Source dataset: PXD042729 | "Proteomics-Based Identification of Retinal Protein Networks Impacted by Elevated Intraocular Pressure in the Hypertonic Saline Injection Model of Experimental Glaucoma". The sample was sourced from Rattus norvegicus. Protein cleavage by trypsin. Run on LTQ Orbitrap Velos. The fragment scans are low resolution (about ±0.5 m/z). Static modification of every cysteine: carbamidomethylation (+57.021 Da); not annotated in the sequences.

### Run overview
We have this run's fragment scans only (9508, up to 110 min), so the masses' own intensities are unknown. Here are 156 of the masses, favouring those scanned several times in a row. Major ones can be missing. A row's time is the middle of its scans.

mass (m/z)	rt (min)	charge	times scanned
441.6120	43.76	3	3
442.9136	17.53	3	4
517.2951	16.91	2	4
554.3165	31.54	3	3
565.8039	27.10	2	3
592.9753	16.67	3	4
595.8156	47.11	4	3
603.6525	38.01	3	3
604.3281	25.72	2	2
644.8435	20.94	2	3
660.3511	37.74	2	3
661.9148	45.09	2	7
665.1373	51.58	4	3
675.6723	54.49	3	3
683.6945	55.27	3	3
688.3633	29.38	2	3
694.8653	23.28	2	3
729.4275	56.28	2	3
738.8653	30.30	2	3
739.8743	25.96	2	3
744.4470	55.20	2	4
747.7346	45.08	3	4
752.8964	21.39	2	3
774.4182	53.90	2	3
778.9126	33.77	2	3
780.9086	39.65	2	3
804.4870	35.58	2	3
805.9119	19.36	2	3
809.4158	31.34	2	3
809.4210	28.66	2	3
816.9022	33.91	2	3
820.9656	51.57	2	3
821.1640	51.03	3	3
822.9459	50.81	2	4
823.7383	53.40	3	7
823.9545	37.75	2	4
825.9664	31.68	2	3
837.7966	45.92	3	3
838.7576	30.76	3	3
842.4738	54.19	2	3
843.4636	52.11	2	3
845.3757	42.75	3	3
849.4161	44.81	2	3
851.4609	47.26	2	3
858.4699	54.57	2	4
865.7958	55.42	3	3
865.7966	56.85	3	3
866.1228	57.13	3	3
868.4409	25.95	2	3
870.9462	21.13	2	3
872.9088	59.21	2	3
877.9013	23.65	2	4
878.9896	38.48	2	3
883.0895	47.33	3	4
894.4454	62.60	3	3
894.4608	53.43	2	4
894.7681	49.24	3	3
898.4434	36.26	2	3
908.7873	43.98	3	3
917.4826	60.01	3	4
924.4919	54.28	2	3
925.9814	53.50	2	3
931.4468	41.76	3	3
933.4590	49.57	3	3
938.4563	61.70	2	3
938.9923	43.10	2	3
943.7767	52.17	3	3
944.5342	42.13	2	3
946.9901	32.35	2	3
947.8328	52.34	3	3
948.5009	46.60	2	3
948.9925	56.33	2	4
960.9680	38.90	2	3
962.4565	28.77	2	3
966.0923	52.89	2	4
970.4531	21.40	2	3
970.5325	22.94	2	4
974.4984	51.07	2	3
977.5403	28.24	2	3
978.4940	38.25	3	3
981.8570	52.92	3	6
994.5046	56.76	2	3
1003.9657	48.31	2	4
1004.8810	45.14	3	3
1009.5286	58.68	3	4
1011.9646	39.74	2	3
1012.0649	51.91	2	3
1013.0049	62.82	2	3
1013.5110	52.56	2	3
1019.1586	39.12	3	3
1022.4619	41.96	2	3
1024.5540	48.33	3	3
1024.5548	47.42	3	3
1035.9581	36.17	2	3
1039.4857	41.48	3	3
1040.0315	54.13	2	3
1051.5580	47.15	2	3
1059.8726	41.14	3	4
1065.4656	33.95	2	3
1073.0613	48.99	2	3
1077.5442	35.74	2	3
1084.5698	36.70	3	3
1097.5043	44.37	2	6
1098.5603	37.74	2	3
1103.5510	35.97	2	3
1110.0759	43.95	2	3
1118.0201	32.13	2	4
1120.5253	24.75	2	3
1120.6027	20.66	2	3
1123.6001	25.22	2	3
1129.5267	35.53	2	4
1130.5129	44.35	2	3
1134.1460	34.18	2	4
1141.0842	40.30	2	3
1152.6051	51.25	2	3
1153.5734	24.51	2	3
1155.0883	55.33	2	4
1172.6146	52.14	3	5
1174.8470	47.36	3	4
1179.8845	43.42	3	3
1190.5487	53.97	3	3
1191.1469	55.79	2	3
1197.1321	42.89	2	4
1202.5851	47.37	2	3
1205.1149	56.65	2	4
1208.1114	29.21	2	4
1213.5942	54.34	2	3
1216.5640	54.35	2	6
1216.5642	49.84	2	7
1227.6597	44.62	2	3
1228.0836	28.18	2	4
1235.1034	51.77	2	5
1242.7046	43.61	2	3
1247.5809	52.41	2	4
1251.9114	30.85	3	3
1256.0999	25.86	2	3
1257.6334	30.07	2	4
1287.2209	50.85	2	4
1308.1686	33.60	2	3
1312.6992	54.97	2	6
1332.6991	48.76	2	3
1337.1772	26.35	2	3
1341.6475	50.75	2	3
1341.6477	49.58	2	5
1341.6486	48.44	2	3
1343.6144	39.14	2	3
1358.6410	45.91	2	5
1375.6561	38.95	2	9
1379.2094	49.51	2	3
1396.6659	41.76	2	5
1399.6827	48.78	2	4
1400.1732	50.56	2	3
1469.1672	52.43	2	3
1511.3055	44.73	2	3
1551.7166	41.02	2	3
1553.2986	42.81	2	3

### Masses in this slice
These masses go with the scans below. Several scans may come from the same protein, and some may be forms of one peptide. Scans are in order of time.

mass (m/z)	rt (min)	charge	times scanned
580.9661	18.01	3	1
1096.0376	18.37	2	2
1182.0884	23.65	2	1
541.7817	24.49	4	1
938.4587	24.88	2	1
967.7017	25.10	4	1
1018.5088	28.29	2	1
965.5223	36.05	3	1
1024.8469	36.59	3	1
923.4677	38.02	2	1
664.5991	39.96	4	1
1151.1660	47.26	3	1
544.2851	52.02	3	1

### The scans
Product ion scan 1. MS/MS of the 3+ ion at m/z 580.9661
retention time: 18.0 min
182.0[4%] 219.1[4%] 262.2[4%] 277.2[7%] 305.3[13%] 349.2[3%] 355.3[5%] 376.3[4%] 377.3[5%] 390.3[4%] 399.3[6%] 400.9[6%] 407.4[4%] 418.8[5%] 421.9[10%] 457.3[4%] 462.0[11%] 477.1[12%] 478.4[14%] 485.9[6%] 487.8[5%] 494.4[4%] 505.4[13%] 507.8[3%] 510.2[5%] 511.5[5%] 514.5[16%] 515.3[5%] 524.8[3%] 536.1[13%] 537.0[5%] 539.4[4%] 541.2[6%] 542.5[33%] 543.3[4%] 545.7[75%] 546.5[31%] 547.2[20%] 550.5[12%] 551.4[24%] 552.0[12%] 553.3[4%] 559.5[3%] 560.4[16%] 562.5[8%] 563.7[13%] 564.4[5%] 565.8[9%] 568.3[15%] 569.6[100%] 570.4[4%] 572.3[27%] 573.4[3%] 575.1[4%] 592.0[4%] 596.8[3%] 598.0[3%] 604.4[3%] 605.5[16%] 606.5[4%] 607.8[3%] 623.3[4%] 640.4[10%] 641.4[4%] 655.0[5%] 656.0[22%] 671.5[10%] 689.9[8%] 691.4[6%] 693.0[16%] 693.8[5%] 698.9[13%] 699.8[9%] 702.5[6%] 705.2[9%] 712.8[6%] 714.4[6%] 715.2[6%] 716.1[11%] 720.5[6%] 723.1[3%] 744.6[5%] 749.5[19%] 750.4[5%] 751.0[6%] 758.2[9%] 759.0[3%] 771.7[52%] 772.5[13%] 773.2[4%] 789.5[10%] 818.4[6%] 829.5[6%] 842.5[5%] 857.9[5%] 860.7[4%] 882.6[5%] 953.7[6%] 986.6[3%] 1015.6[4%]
Explained peaks: 771.7 = y(14)++; 542.5 = y(10)++; 551.4 = b(15)+++; 514.5 = b(9)++ or y(5); 605.5 = b(11)-H2O++; 505.4 = b(9)-H2O++; 477.1 = y(13)+++ or y(9)-H2O++; 421.9 = y(8)++; 640.4 = b(6)-H2O; 671.5 = y(12)++; 758.2 = b(14)++; 714.4 = y(7); 842.5 = y(8); 457.3 = y(4); 641.4 = b(6)-H2O M+1
Peptide call: QALSEEIKKAEGTEHA (99%)

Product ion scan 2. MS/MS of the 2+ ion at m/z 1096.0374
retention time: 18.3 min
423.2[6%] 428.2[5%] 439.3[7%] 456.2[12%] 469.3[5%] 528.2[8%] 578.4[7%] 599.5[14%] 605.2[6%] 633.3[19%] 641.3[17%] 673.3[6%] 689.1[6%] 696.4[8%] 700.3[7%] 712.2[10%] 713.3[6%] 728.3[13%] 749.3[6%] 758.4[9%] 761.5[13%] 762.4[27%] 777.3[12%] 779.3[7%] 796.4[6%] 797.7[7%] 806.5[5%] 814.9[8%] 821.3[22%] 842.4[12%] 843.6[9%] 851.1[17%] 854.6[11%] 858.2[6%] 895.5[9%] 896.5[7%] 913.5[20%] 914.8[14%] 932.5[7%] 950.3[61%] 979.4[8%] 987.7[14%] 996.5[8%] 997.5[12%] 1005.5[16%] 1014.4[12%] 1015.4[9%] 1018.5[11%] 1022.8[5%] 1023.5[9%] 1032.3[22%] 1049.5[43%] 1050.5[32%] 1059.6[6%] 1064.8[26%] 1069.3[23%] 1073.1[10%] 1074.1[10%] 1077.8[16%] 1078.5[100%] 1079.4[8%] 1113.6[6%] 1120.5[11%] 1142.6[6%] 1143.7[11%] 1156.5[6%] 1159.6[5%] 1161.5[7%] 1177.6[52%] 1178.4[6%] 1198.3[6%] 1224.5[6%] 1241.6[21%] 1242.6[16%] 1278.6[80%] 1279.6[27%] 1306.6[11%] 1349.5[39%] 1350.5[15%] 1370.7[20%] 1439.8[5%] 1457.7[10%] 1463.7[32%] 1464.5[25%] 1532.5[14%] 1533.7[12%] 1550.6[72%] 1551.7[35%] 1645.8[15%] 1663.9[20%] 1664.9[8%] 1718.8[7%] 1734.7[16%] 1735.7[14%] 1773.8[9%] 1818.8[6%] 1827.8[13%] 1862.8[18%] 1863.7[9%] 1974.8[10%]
Explained peaks: 1278.6 = y(13); 1550.6 = y(16); 950.3 = y(9); 1177.6 = y(12); 1049.5 = y(10); 1349.5 = y(14); 1551.7 = y(16) M+1; 1463.7 = y(15); 1050.5 = y(10) M+1; 1279.6 = y(13) M+1; 1464.5 = y(15) M+1; 821.3 = y(8); 1241.6 = b(14); 913.5 = b(10); 1370.7 = b(15); 1663.9 = y(17); 633.3 = y(6); 1862.8 = y(20); 641.3 = b(7); 1734.7 = y(18); 1242.6 = b(14) M+1; 1350.5 = y(14) M+1; 1645.8 = b(18); 1735.7 = y(18) M+1; 1827.8 = b(20)-NH3; 728.3 = b(8); 842.4 = b(9); 997.5 = b(11)-NH3; 1014.4 = b(11); 1120.5 = y(11); 1457.7 = b(16); 1773.8 = b(19); 1863.7 = y(20) M+1; 1015.4 = b(11) M+1; 843.6 = b(9) M+1; 895.5 = b(10)-H2O; 528.2 = b(6); 996.5 = b(11)-H2O or y(21)++; 1664.9 = y(17) M+1; 700.3 = a(8); 439.3 = b(5)-H2O; 1142.6 = b(13); 1224.5 = b(14)-NH3; 1178.4 = y(12) M+1; 1159.6 = y(12)-H2O; 1439.8 = b(16)-H2O
Peptide call: KAEGAALSNATGAVESTSQAGDR (99%)

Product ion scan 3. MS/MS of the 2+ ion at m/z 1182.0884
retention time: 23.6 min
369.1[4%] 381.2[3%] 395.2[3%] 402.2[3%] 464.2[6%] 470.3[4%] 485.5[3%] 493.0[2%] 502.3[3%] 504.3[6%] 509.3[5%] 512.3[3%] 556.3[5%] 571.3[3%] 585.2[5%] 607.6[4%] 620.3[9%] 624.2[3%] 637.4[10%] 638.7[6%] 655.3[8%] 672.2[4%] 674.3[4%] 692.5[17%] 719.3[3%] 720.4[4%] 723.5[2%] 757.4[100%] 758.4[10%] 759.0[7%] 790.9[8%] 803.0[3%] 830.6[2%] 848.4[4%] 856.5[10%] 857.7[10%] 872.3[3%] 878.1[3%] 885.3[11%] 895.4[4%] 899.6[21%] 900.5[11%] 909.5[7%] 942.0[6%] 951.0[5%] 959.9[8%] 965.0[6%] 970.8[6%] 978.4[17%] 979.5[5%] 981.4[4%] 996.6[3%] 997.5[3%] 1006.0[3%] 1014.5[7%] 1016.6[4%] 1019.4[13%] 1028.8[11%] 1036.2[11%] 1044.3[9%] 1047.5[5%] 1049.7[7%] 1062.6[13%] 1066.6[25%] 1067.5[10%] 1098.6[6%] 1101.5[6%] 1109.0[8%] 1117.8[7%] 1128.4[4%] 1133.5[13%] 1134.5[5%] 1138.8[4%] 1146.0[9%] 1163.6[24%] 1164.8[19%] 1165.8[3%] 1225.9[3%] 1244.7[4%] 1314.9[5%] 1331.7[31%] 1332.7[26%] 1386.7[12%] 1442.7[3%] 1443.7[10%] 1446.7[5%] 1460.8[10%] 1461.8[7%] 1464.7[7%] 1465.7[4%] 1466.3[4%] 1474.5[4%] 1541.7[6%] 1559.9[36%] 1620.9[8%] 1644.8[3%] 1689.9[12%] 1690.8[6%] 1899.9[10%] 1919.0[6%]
Explained peaks: 1559.9 = y(14); 1331.7 = y(12); 1332.7 = y(12) M+1; 899.6 = y(8); 1133.5 = y(10); 1019.4 = y(9)-NH3; 1689.9 = b(15); 900.5 = y(8) M+1; 885.3 = b(8)-H2O; 1899.9 = b(17); 1443.7 = y(13)-NH3; 1460.8 = y(13); 959.9 = y(17)++; 1464.7 = b(13); 1461.8 = y(13) M+1; 1014.5 = b(9)-H2O; 1919.0 = y(17); 1690.8 = b(15) M+1; 464.2 = y(4); 1446.7 = b(13)-H2O; 1134.5 = y(10) M+1; 556.3 = b(5)-H2O; 674.3 = y(6); 1465.7 = b(13) M+1; 1016.6 = y(18)++; 1442.7 = y(13)-H2O
Peptide call: TETIETEVEPTPHPQPLSTEK (99%)

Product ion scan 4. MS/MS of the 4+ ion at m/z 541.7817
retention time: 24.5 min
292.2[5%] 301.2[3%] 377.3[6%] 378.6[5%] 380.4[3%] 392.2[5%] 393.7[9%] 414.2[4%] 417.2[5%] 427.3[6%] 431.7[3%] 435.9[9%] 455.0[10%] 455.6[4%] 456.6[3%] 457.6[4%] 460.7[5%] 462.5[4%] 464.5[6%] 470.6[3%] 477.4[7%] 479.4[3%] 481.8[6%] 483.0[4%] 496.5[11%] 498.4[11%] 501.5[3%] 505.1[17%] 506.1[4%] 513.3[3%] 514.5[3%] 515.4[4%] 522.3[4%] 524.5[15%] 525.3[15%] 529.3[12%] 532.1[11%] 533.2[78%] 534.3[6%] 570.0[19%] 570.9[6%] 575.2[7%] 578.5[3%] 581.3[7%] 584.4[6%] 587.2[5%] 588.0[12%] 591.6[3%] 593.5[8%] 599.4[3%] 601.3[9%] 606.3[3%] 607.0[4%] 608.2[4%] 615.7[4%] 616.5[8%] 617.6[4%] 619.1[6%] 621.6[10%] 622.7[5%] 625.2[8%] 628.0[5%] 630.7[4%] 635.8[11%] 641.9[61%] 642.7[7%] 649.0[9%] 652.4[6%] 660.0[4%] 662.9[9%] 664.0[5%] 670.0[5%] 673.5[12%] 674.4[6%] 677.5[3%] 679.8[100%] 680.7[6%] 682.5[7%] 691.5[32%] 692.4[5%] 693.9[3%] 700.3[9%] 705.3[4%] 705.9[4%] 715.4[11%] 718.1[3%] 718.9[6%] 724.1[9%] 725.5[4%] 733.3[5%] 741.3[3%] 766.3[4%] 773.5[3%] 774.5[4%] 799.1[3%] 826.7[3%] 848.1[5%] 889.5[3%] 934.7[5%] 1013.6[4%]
Explained peaks: 679.8 = y(18)+++; 641.9 = y(17)+++; 691.5 = y(13)++; 570.0 = y(10)++; 496.5 = y(9)++; 662.9 = y(12)++; 700.3 = y(6); 724.1 = b(13)-H2O++; 601.3 = y(5); 377.3 = y(3)
Peptide call: KLFQEHGSVFGFSVSHTTR (99%)

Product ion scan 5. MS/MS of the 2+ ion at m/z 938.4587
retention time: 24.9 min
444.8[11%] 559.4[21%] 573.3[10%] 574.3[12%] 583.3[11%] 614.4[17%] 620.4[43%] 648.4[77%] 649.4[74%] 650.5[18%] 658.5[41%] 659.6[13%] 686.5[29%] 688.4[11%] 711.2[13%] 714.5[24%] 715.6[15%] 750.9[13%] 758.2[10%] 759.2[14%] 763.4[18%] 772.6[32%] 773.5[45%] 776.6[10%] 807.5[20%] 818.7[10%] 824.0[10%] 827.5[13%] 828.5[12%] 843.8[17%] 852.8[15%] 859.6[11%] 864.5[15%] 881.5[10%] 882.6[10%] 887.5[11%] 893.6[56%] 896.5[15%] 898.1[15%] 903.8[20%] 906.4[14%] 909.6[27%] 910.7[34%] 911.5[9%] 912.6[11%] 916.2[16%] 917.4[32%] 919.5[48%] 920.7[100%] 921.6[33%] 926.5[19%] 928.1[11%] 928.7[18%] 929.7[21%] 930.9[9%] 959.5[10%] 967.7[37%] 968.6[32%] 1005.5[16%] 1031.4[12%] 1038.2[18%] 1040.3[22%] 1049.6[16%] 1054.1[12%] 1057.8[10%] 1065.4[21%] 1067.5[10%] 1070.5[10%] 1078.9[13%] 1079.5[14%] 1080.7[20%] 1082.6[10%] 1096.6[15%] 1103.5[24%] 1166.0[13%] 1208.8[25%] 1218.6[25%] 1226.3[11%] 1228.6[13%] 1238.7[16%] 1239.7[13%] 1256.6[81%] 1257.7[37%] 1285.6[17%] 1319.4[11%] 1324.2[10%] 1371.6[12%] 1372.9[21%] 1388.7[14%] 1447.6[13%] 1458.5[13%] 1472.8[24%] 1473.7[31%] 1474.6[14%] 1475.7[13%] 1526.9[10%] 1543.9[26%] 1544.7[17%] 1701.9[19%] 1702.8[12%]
Explained peaks: 1256.6 = y(11); 773.5 = y(7); 620.4 = b(6); 658.5 = y(6); 1257.7 = y(11) M+1; 967.7 = y(9); 910.7 = y(8); 772.6 = y(14)++; 909.6 = b(8); 1543.9 = y(14); 1218.6 = b(11); 1472.8 = y(13); 1103.5 = b(10); 929.7 = prec-H2O++; 559.4 = y(5); 1701.9 = b(16); 763.4 = b(7)-NH3; 1238.7 = y(11)-H2O; 1096.6 = y(10); 1388.7 = b(13); 1239.7 = y(11)-H2O M+1; 659.6 = y(6) M+1; 1702.8 = b(16) M+1; 1371.6 = y(12) or b(13)-NH3
Peptide call: GFKATDCEGHDVASLLR (99%)

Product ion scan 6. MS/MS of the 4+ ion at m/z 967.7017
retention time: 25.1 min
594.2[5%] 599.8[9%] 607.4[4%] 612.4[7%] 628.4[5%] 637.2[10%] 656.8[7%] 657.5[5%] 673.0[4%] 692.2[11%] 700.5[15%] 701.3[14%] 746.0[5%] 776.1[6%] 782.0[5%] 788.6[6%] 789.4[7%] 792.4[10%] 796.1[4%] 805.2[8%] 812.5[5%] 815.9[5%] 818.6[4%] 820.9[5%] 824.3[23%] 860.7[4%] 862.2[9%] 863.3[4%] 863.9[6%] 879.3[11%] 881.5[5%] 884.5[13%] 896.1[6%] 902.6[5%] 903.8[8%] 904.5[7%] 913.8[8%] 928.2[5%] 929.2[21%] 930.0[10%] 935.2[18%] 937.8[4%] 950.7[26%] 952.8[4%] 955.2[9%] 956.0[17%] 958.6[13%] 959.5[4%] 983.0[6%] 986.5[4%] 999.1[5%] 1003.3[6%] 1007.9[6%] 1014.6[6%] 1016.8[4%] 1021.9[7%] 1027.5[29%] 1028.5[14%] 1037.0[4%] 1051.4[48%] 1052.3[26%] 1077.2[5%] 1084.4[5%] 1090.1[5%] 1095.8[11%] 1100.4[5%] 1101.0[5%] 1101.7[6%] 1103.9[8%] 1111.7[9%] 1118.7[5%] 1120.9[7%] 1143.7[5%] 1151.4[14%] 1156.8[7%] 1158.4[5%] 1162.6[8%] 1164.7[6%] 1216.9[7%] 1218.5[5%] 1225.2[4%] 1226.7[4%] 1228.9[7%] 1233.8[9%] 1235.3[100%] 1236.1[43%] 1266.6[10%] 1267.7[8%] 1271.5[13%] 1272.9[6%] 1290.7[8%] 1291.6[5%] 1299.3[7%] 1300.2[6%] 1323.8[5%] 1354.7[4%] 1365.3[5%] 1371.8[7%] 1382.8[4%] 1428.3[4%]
Explained peaks: 1235.3 = y(23)++; 1051.4 = y(19)++ or y(29)+++; 700.5 = b(13)++; 1151.4 = y(21)++; 884.5 = b(17)++; 1271.5 = b(12); 1233.8 = b(23)-H2O++; 599.8 = y(11)++
Peptide call: GEEADKSAPEQEQPATVSQEEDQVSAIHSSEGLEQK (90%)

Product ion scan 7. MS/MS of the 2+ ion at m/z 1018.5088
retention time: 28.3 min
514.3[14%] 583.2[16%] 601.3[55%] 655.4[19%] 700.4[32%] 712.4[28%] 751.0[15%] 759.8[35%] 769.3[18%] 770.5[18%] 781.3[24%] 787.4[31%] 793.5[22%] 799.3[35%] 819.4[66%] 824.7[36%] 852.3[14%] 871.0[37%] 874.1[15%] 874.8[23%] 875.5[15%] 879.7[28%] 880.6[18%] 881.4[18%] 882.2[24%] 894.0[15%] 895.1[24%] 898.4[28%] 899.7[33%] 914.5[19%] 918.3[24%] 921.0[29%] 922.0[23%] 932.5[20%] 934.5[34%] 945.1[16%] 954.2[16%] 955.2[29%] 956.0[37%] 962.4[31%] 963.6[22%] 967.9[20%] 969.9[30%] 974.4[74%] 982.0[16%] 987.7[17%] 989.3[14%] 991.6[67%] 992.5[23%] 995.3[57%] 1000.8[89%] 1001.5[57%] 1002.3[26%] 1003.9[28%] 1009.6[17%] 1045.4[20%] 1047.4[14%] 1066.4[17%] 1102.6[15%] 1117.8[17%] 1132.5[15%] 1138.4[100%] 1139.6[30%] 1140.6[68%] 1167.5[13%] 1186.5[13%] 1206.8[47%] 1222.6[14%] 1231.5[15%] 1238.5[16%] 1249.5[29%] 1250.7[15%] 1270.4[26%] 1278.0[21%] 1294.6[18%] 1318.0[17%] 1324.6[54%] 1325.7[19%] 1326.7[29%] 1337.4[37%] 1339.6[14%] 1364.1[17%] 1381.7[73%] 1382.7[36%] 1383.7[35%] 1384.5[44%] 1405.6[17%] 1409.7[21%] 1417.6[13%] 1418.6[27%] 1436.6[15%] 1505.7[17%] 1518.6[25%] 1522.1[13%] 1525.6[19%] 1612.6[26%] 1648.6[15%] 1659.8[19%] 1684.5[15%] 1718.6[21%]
Explained peaks: 1138.4 = y(10); 1381.7 = y(13); 991.6 = y(9); 601.3 = y(5); 1324.6 = y(12); 1382.7 = y(13) M+1; 824.7 = y(15)++; 799.3 = b(7); 759.8 = y(14)++; 934.5 = y(8); 700.4 = y(6); 787.4 = y(7); 962.4 = y(17)++; 1139.6 = y(10) M+1; 1249.5 = b(11); 712.4 = b(6); 898.4 = b(8); 1518.6 = y(14); 781.3 = b(7)-H2O; 992.5 = y(9) M+1; 1045.4 = b(9); 1659.8 = b(15); 655.4 = b(5); 1325.7 = y(12) M+1; 881.4 = b(8)-NH3; 769.3 = y(7)-H2O; 1009.6 = prec-H2O++; 1505.7 = b(14)-NH3; 1250.7 = b(11) M+1; 1231.5 = b(11)-H2O; 1102.6 = b(10); 514.3 = y(4); 1417.6 = b(13)-H2O
Peptide call: LFQEHGSVFGFSVSHTTR (99%)

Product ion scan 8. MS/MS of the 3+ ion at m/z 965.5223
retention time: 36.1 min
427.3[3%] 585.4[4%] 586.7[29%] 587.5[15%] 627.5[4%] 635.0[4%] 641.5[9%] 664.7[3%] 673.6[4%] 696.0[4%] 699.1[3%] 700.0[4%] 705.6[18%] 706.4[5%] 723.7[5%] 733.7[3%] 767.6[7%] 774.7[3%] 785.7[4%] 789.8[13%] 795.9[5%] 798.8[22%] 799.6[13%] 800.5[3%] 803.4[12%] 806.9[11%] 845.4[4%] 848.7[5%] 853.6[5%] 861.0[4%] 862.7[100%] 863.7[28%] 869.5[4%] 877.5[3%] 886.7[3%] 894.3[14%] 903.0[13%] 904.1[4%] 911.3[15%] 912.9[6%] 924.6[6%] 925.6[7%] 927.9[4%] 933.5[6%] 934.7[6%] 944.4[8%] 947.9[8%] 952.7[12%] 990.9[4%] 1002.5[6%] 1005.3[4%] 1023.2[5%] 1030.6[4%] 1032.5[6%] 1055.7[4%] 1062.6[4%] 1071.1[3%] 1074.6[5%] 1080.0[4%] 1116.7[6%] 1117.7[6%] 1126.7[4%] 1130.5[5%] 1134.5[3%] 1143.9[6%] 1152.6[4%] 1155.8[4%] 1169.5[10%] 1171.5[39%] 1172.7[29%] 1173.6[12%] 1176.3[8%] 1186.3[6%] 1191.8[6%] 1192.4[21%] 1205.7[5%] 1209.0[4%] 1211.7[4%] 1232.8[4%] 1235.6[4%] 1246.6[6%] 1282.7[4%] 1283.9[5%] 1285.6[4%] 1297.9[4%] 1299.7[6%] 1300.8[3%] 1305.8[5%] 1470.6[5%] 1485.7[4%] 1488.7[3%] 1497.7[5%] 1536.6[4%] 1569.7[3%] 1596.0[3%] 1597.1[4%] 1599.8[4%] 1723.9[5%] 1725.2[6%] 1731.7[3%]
Explained peaks: 862.7 = b(15)++; 1171.5 = y(10); 1172.7 = y(10) M+1; 586.7 = y(10)++; 798.8 = b(14)++; 705.6 = b(12)++; 911.3 = b(16)++; 1169.5 = y(20)++; 1002.5 = b(9)-H2O; 1299.7 = y(11); 1283.9 = y(22)++; 1074.6 = y(9); 1723.9 = b(15); 1485.7 = y(13); 700.0 = y(12)++; 1597.1 = b(14) M+1; 1300.8 = y(11) M+1; 1596.0 = b(14)
Peptide call: SIKKTDLHPIYISVQPPSMDVLEQR (90%)

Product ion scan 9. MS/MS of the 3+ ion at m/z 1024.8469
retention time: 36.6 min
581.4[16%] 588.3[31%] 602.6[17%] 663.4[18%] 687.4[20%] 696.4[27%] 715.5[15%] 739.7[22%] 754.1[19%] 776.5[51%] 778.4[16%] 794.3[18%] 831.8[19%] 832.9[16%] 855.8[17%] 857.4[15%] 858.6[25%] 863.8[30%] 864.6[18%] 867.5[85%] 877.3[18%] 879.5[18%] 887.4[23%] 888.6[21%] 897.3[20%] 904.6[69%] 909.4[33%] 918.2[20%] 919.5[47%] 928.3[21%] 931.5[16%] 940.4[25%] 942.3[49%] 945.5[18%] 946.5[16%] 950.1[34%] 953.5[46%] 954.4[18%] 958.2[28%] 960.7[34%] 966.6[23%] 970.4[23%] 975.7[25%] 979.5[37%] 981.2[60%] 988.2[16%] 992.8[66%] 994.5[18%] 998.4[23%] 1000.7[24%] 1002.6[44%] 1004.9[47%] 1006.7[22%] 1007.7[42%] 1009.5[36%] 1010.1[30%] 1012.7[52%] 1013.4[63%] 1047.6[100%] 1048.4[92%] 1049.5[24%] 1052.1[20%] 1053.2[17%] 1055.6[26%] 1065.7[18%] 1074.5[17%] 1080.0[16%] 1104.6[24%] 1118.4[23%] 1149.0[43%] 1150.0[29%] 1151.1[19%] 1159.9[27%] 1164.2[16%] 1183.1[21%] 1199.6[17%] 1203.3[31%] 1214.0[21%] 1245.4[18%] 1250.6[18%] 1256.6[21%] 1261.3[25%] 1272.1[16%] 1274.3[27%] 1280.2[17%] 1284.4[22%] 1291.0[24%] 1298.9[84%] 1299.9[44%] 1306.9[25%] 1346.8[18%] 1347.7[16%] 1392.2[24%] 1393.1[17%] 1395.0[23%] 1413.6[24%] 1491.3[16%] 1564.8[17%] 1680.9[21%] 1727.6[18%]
Explained peaks: 1047.6 = y(11); 1298.9 = y(25)++; 1013.4 = b(19)++; 1012.7 = y(20)++; 1149.0 = y(22)++; 950.1 = y(10); 863.8 = y(17)++; 696.4 = y(14)++; 1680.9 = b(16); 663.4 = y(7)
Peptide call: FTGGIGNKLCALLYGDSEKPAESGGSVTSR as its M+1 isotope (85%); alternatively FTGGIGN(deam)KLCALLYGDSEKPAESGGSVTSR (5%)

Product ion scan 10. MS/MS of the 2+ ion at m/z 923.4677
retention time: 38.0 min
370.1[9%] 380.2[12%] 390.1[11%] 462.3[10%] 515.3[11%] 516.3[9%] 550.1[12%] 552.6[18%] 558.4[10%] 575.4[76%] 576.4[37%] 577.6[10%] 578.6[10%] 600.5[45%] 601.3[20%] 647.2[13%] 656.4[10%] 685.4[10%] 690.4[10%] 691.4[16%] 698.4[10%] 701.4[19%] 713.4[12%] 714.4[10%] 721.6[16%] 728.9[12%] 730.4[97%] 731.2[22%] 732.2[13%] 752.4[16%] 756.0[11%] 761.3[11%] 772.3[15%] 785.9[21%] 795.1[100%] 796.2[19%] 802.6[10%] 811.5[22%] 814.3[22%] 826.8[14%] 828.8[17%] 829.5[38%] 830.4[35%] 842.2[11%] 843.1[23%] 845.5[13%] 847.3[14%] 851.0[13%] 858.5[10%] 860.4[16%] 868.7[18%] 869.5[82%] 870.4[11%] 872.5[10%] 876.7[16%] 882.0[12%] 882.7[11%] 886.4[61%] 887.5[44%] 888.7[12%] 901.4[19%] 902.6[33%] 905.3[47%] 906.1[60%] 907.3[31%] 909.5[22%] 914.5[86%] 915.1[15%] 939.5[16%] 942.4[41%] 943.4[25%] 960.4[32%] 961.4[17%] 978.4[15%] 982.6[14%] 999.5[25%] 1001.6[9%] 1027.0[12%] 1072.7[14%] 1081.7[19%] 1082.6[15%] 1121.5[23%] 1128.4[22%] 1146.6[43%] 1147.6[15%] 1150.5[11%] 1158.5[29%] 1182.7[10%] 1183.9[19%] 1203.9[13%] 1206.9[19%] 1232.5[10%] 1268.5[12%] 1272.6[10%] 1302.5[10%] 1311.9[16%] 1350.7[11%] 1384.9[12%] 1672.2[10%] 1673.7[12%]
Explained peaks: 795.1 = y(13)++; 730.4 = y(12)++; 914.5 = prec-H2O++; 575.4 = y(4); 886.4 = y(7); 600.5 = y(10)++; 887.5 = y(7) M+1; 942.4 = b(9)-H2O; 576.4 = y(4) M+1; 960.4 = b(9); 999.5 = y(8); 943.4 = b(9)-H2O M+1; 961.4 = b(9) M+1; 982.6 = y(8)-NH3; 847.3 = b(8); 647.2 = b(6); 550.1 = y(9)++; 690.4 = y(5); 462.3 = y(3); 558.4 = y(4)-NH3
Peptide call: GAEEMETVIPVDIMRR (99%)

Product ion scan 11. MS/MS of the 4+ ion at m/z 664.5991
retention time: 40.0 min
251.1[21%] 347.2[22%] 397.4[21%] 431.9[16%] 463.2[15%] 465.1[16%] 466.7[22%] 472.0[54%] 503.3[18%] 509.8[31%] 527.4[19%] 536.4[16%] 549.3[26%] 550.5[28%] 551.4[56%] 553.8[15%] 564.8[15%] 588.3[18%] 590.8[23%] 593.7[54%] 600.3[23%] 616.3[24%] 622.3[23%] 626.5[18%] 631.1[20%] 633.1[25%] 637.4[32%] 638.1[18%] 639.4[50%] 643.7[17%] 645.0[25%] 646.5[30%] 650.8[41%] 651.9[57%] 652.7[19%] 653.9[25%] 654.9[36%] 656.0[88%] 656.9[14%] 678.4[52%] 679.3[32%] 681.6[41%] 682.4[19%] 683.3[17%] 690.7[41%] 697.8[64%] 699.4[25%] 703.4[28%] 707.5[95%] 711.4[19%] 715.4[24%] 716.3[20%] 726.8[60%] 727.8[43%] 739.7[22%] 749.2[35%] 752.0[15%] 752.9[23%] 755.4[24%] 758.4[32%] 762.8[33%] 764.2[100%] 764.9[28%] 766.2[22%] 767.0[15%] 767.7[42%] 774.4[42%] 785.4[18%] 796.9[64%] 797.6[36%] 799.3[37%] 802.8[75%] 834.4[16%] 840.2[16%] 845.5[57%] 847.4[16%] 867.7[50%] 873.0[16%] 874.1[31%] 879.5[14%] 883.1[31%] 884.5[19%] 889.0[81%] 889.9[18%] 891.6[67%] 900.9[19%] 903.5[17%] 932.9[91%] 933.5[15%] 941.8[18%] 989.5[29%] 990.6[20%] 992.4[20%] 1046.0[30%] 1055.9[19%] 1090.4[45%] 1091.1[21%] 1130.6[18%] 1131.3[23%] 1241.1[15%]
Explained peaks: 764.2 = y(12)++; 707.5 = y(11)++; 932.9 = y(15)++; 889.0 = y(14)++; 802.8 = y(20)+++; 726.8 = y(18)+++; 845.5 = y(13)++; 472.0 = y(11)+++; 678.4 = b(6); 690.7 = b(12)++; 509.8 = y(12)+++; 989.5 = y(16)++; 549.3 = b(5); 616.3 = y(5); 347.2 = b(3)-H2O; 251.1 = b(2); 711.4 = y(6)-H2O; 1241.1 = b(21)++; 879.5 = b(8)
Peptide call: HLNLAENSSYIHVYRELEQAIR (99%)

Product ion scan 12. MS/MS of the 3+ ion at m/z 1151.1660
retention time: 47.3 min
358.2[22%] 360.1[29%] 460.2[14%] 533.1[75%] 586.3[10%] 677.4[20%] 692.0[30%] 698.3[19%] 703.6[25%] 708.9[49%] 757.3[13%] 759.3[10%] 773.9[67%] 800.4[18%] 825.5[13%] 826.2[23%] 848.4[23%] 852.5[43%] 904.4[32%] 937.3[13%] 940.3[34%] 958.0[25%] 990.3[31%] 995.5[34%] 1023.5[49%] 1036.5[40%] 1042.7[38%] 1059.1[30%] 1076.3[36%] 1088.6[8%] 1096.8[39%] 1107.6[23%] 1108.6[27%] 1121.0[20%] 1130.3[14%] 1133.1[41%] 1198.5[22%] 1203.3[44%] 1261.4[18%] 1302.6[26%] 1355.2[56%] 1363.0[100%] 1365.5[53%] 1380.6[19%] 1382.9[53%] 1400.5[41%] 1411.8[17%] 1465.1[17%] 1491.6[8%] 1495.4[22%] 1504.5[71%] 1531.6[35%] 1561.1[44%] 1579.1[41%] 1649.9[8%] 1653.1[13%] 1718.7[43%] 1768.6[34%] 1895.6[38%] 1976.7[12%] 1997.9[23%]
Explained peaks: 1504.5 = y(26)++; 1355.2 = y(24)++; 1203.3 = y(21)++; 1531.6 = y(13) or b(27)++; 1302.6 = b(23)++; 848.4 = y(7); 1261.4 = y(22)++; 1465.1 = b(26)-H2O++; 1653.1 = b(29)++
Peptide call: DNLTLWTSDMQGDGEEQNKEALQDVEDENQ (85%); alternatively anything else (15%)

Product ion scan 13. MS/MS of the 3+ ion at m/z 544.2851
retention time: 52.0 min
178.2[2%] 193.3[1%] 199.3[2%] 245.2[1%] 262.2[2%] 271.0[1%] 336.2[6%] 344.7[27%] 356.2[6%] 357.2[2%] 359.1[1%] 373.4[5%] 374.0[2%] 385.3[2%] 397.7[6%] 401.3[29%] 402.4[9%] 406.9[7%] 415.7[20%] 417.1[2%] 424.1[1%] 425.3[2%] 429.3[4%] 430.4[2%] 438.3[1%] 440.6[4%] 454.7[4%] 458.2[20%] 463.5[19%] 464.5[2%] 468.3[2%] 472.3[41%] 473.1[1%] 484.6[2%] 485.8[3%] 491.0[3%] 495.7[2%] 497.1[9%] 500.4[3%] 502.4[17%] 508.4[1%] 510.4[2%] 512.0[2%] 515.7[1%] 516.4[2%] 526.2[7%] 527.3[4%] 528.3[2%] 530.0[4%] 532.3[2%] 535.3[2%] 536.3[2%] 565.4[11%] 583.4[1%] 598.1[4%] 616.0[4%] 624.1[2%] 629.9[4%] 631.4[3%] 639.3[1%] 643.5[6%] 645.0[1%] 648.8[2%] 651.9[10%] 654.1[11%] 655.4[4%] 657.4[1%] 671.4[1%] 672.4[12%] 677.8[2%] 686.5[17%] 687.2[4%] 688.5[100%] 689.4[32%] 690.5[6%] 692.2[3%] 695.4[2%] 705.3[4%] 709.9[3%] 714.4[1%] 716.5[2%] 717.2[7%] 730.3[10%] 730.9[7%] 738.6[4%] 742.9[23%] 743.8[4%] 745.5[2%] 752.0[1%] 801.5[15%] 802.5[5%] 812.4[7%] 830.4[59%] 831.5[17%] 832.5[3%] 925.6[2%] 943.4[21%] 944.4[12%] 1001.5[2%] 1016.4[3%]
Explained peaks: 688.5 = b(7); 830.4 = y(7); 472.3 = y(8)++; 689.4 = b(7) M+1; 401.3 = b(8)++; 344.7 = b(7)++; 742.9 = b(14)++; 943.4 = y(8); 458.2 = b(5)-NH3 or b(13)+++; 415.7 = y(7)++; 463.5 = y(8)-H2O++; 686.5 = b(13)++; 831.5 = y(7) M+1; 801.5 = b(8); 944.4 = y(8) M+1; 730.3 = y(13)++; 643.5 = y(11)++; 802.5 = b(8) M+1; 687.2 = y(12)++
Peptide call: NGSSEGRITHGFQLK (50%); alternatively anything else (50%)

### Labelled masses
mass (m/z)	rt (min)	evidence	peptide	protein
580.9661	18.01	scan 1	QALSEEIKKAEGTEHA	Guk1
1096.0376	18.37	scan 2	KAEGAALSNATGAVESTSQAGDR	Pacsin1
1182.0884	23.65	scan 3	TETIETEVEPTPHPQPLSTEK	Epb41l3
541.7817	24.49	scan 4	KLFQEHGSVFGFSVSHTTR	Guk1
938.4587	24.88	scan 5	GFKATDCEGHDVASLLR	Hk1
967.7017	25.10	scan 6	GEEADKSAPEQEQPATVSQEEDQVSAIHSSEGLEQK	Epb41l3
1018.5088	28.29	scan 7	LFQEHGSVFGFSVSHTTR	Guk1
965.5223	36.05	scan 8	SIKKTDLHPIYISVQPPSMDVLEQR	Guk1
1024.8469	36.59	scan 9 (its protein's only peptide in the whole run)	FTGGIGNKLCALLYGDSEKPAESGGSVTSR as its M+1 isotope	Gad2 (rests on one peptide)
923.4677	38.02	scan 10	GAEEMETVIPVDIMRR	Park7
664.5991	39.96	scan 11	HLNLAENSSYIHVYRELEQAIR	Pacsin1
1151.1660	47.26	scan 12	DNLTLWTSDMQGDGEEQNKEALQDVEDENQ	Ywhae
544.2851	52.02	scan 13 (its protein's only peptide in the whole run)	NGSSEGRITHGFQLK (uncertain)	Cnot6l, if the peptide is right (rests on one peptide)

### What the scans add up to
- Scans 1, 4, 7 and 8: 4 peptides of Guanylate kinase (Guk1, A6HEY0). These scans cover residues 44-62, 130-154 and 204-219 of its 219 residues.
- Scans 2 and 11: 2 peptides of Protein kinase C and casein kinase substrate in neurons protein 1 (Pacsin1, Q9Z0W5). These scans cover residues 252-273 and 319-341 of its 441 residues.
- Scans 3 and 6: 2 peptides of Erythrocyte membrane protein band 4.1-like 3 (Epb41l3, A6KF70). These scans cover residues 846-866 and 926-961 of its 1105 residues.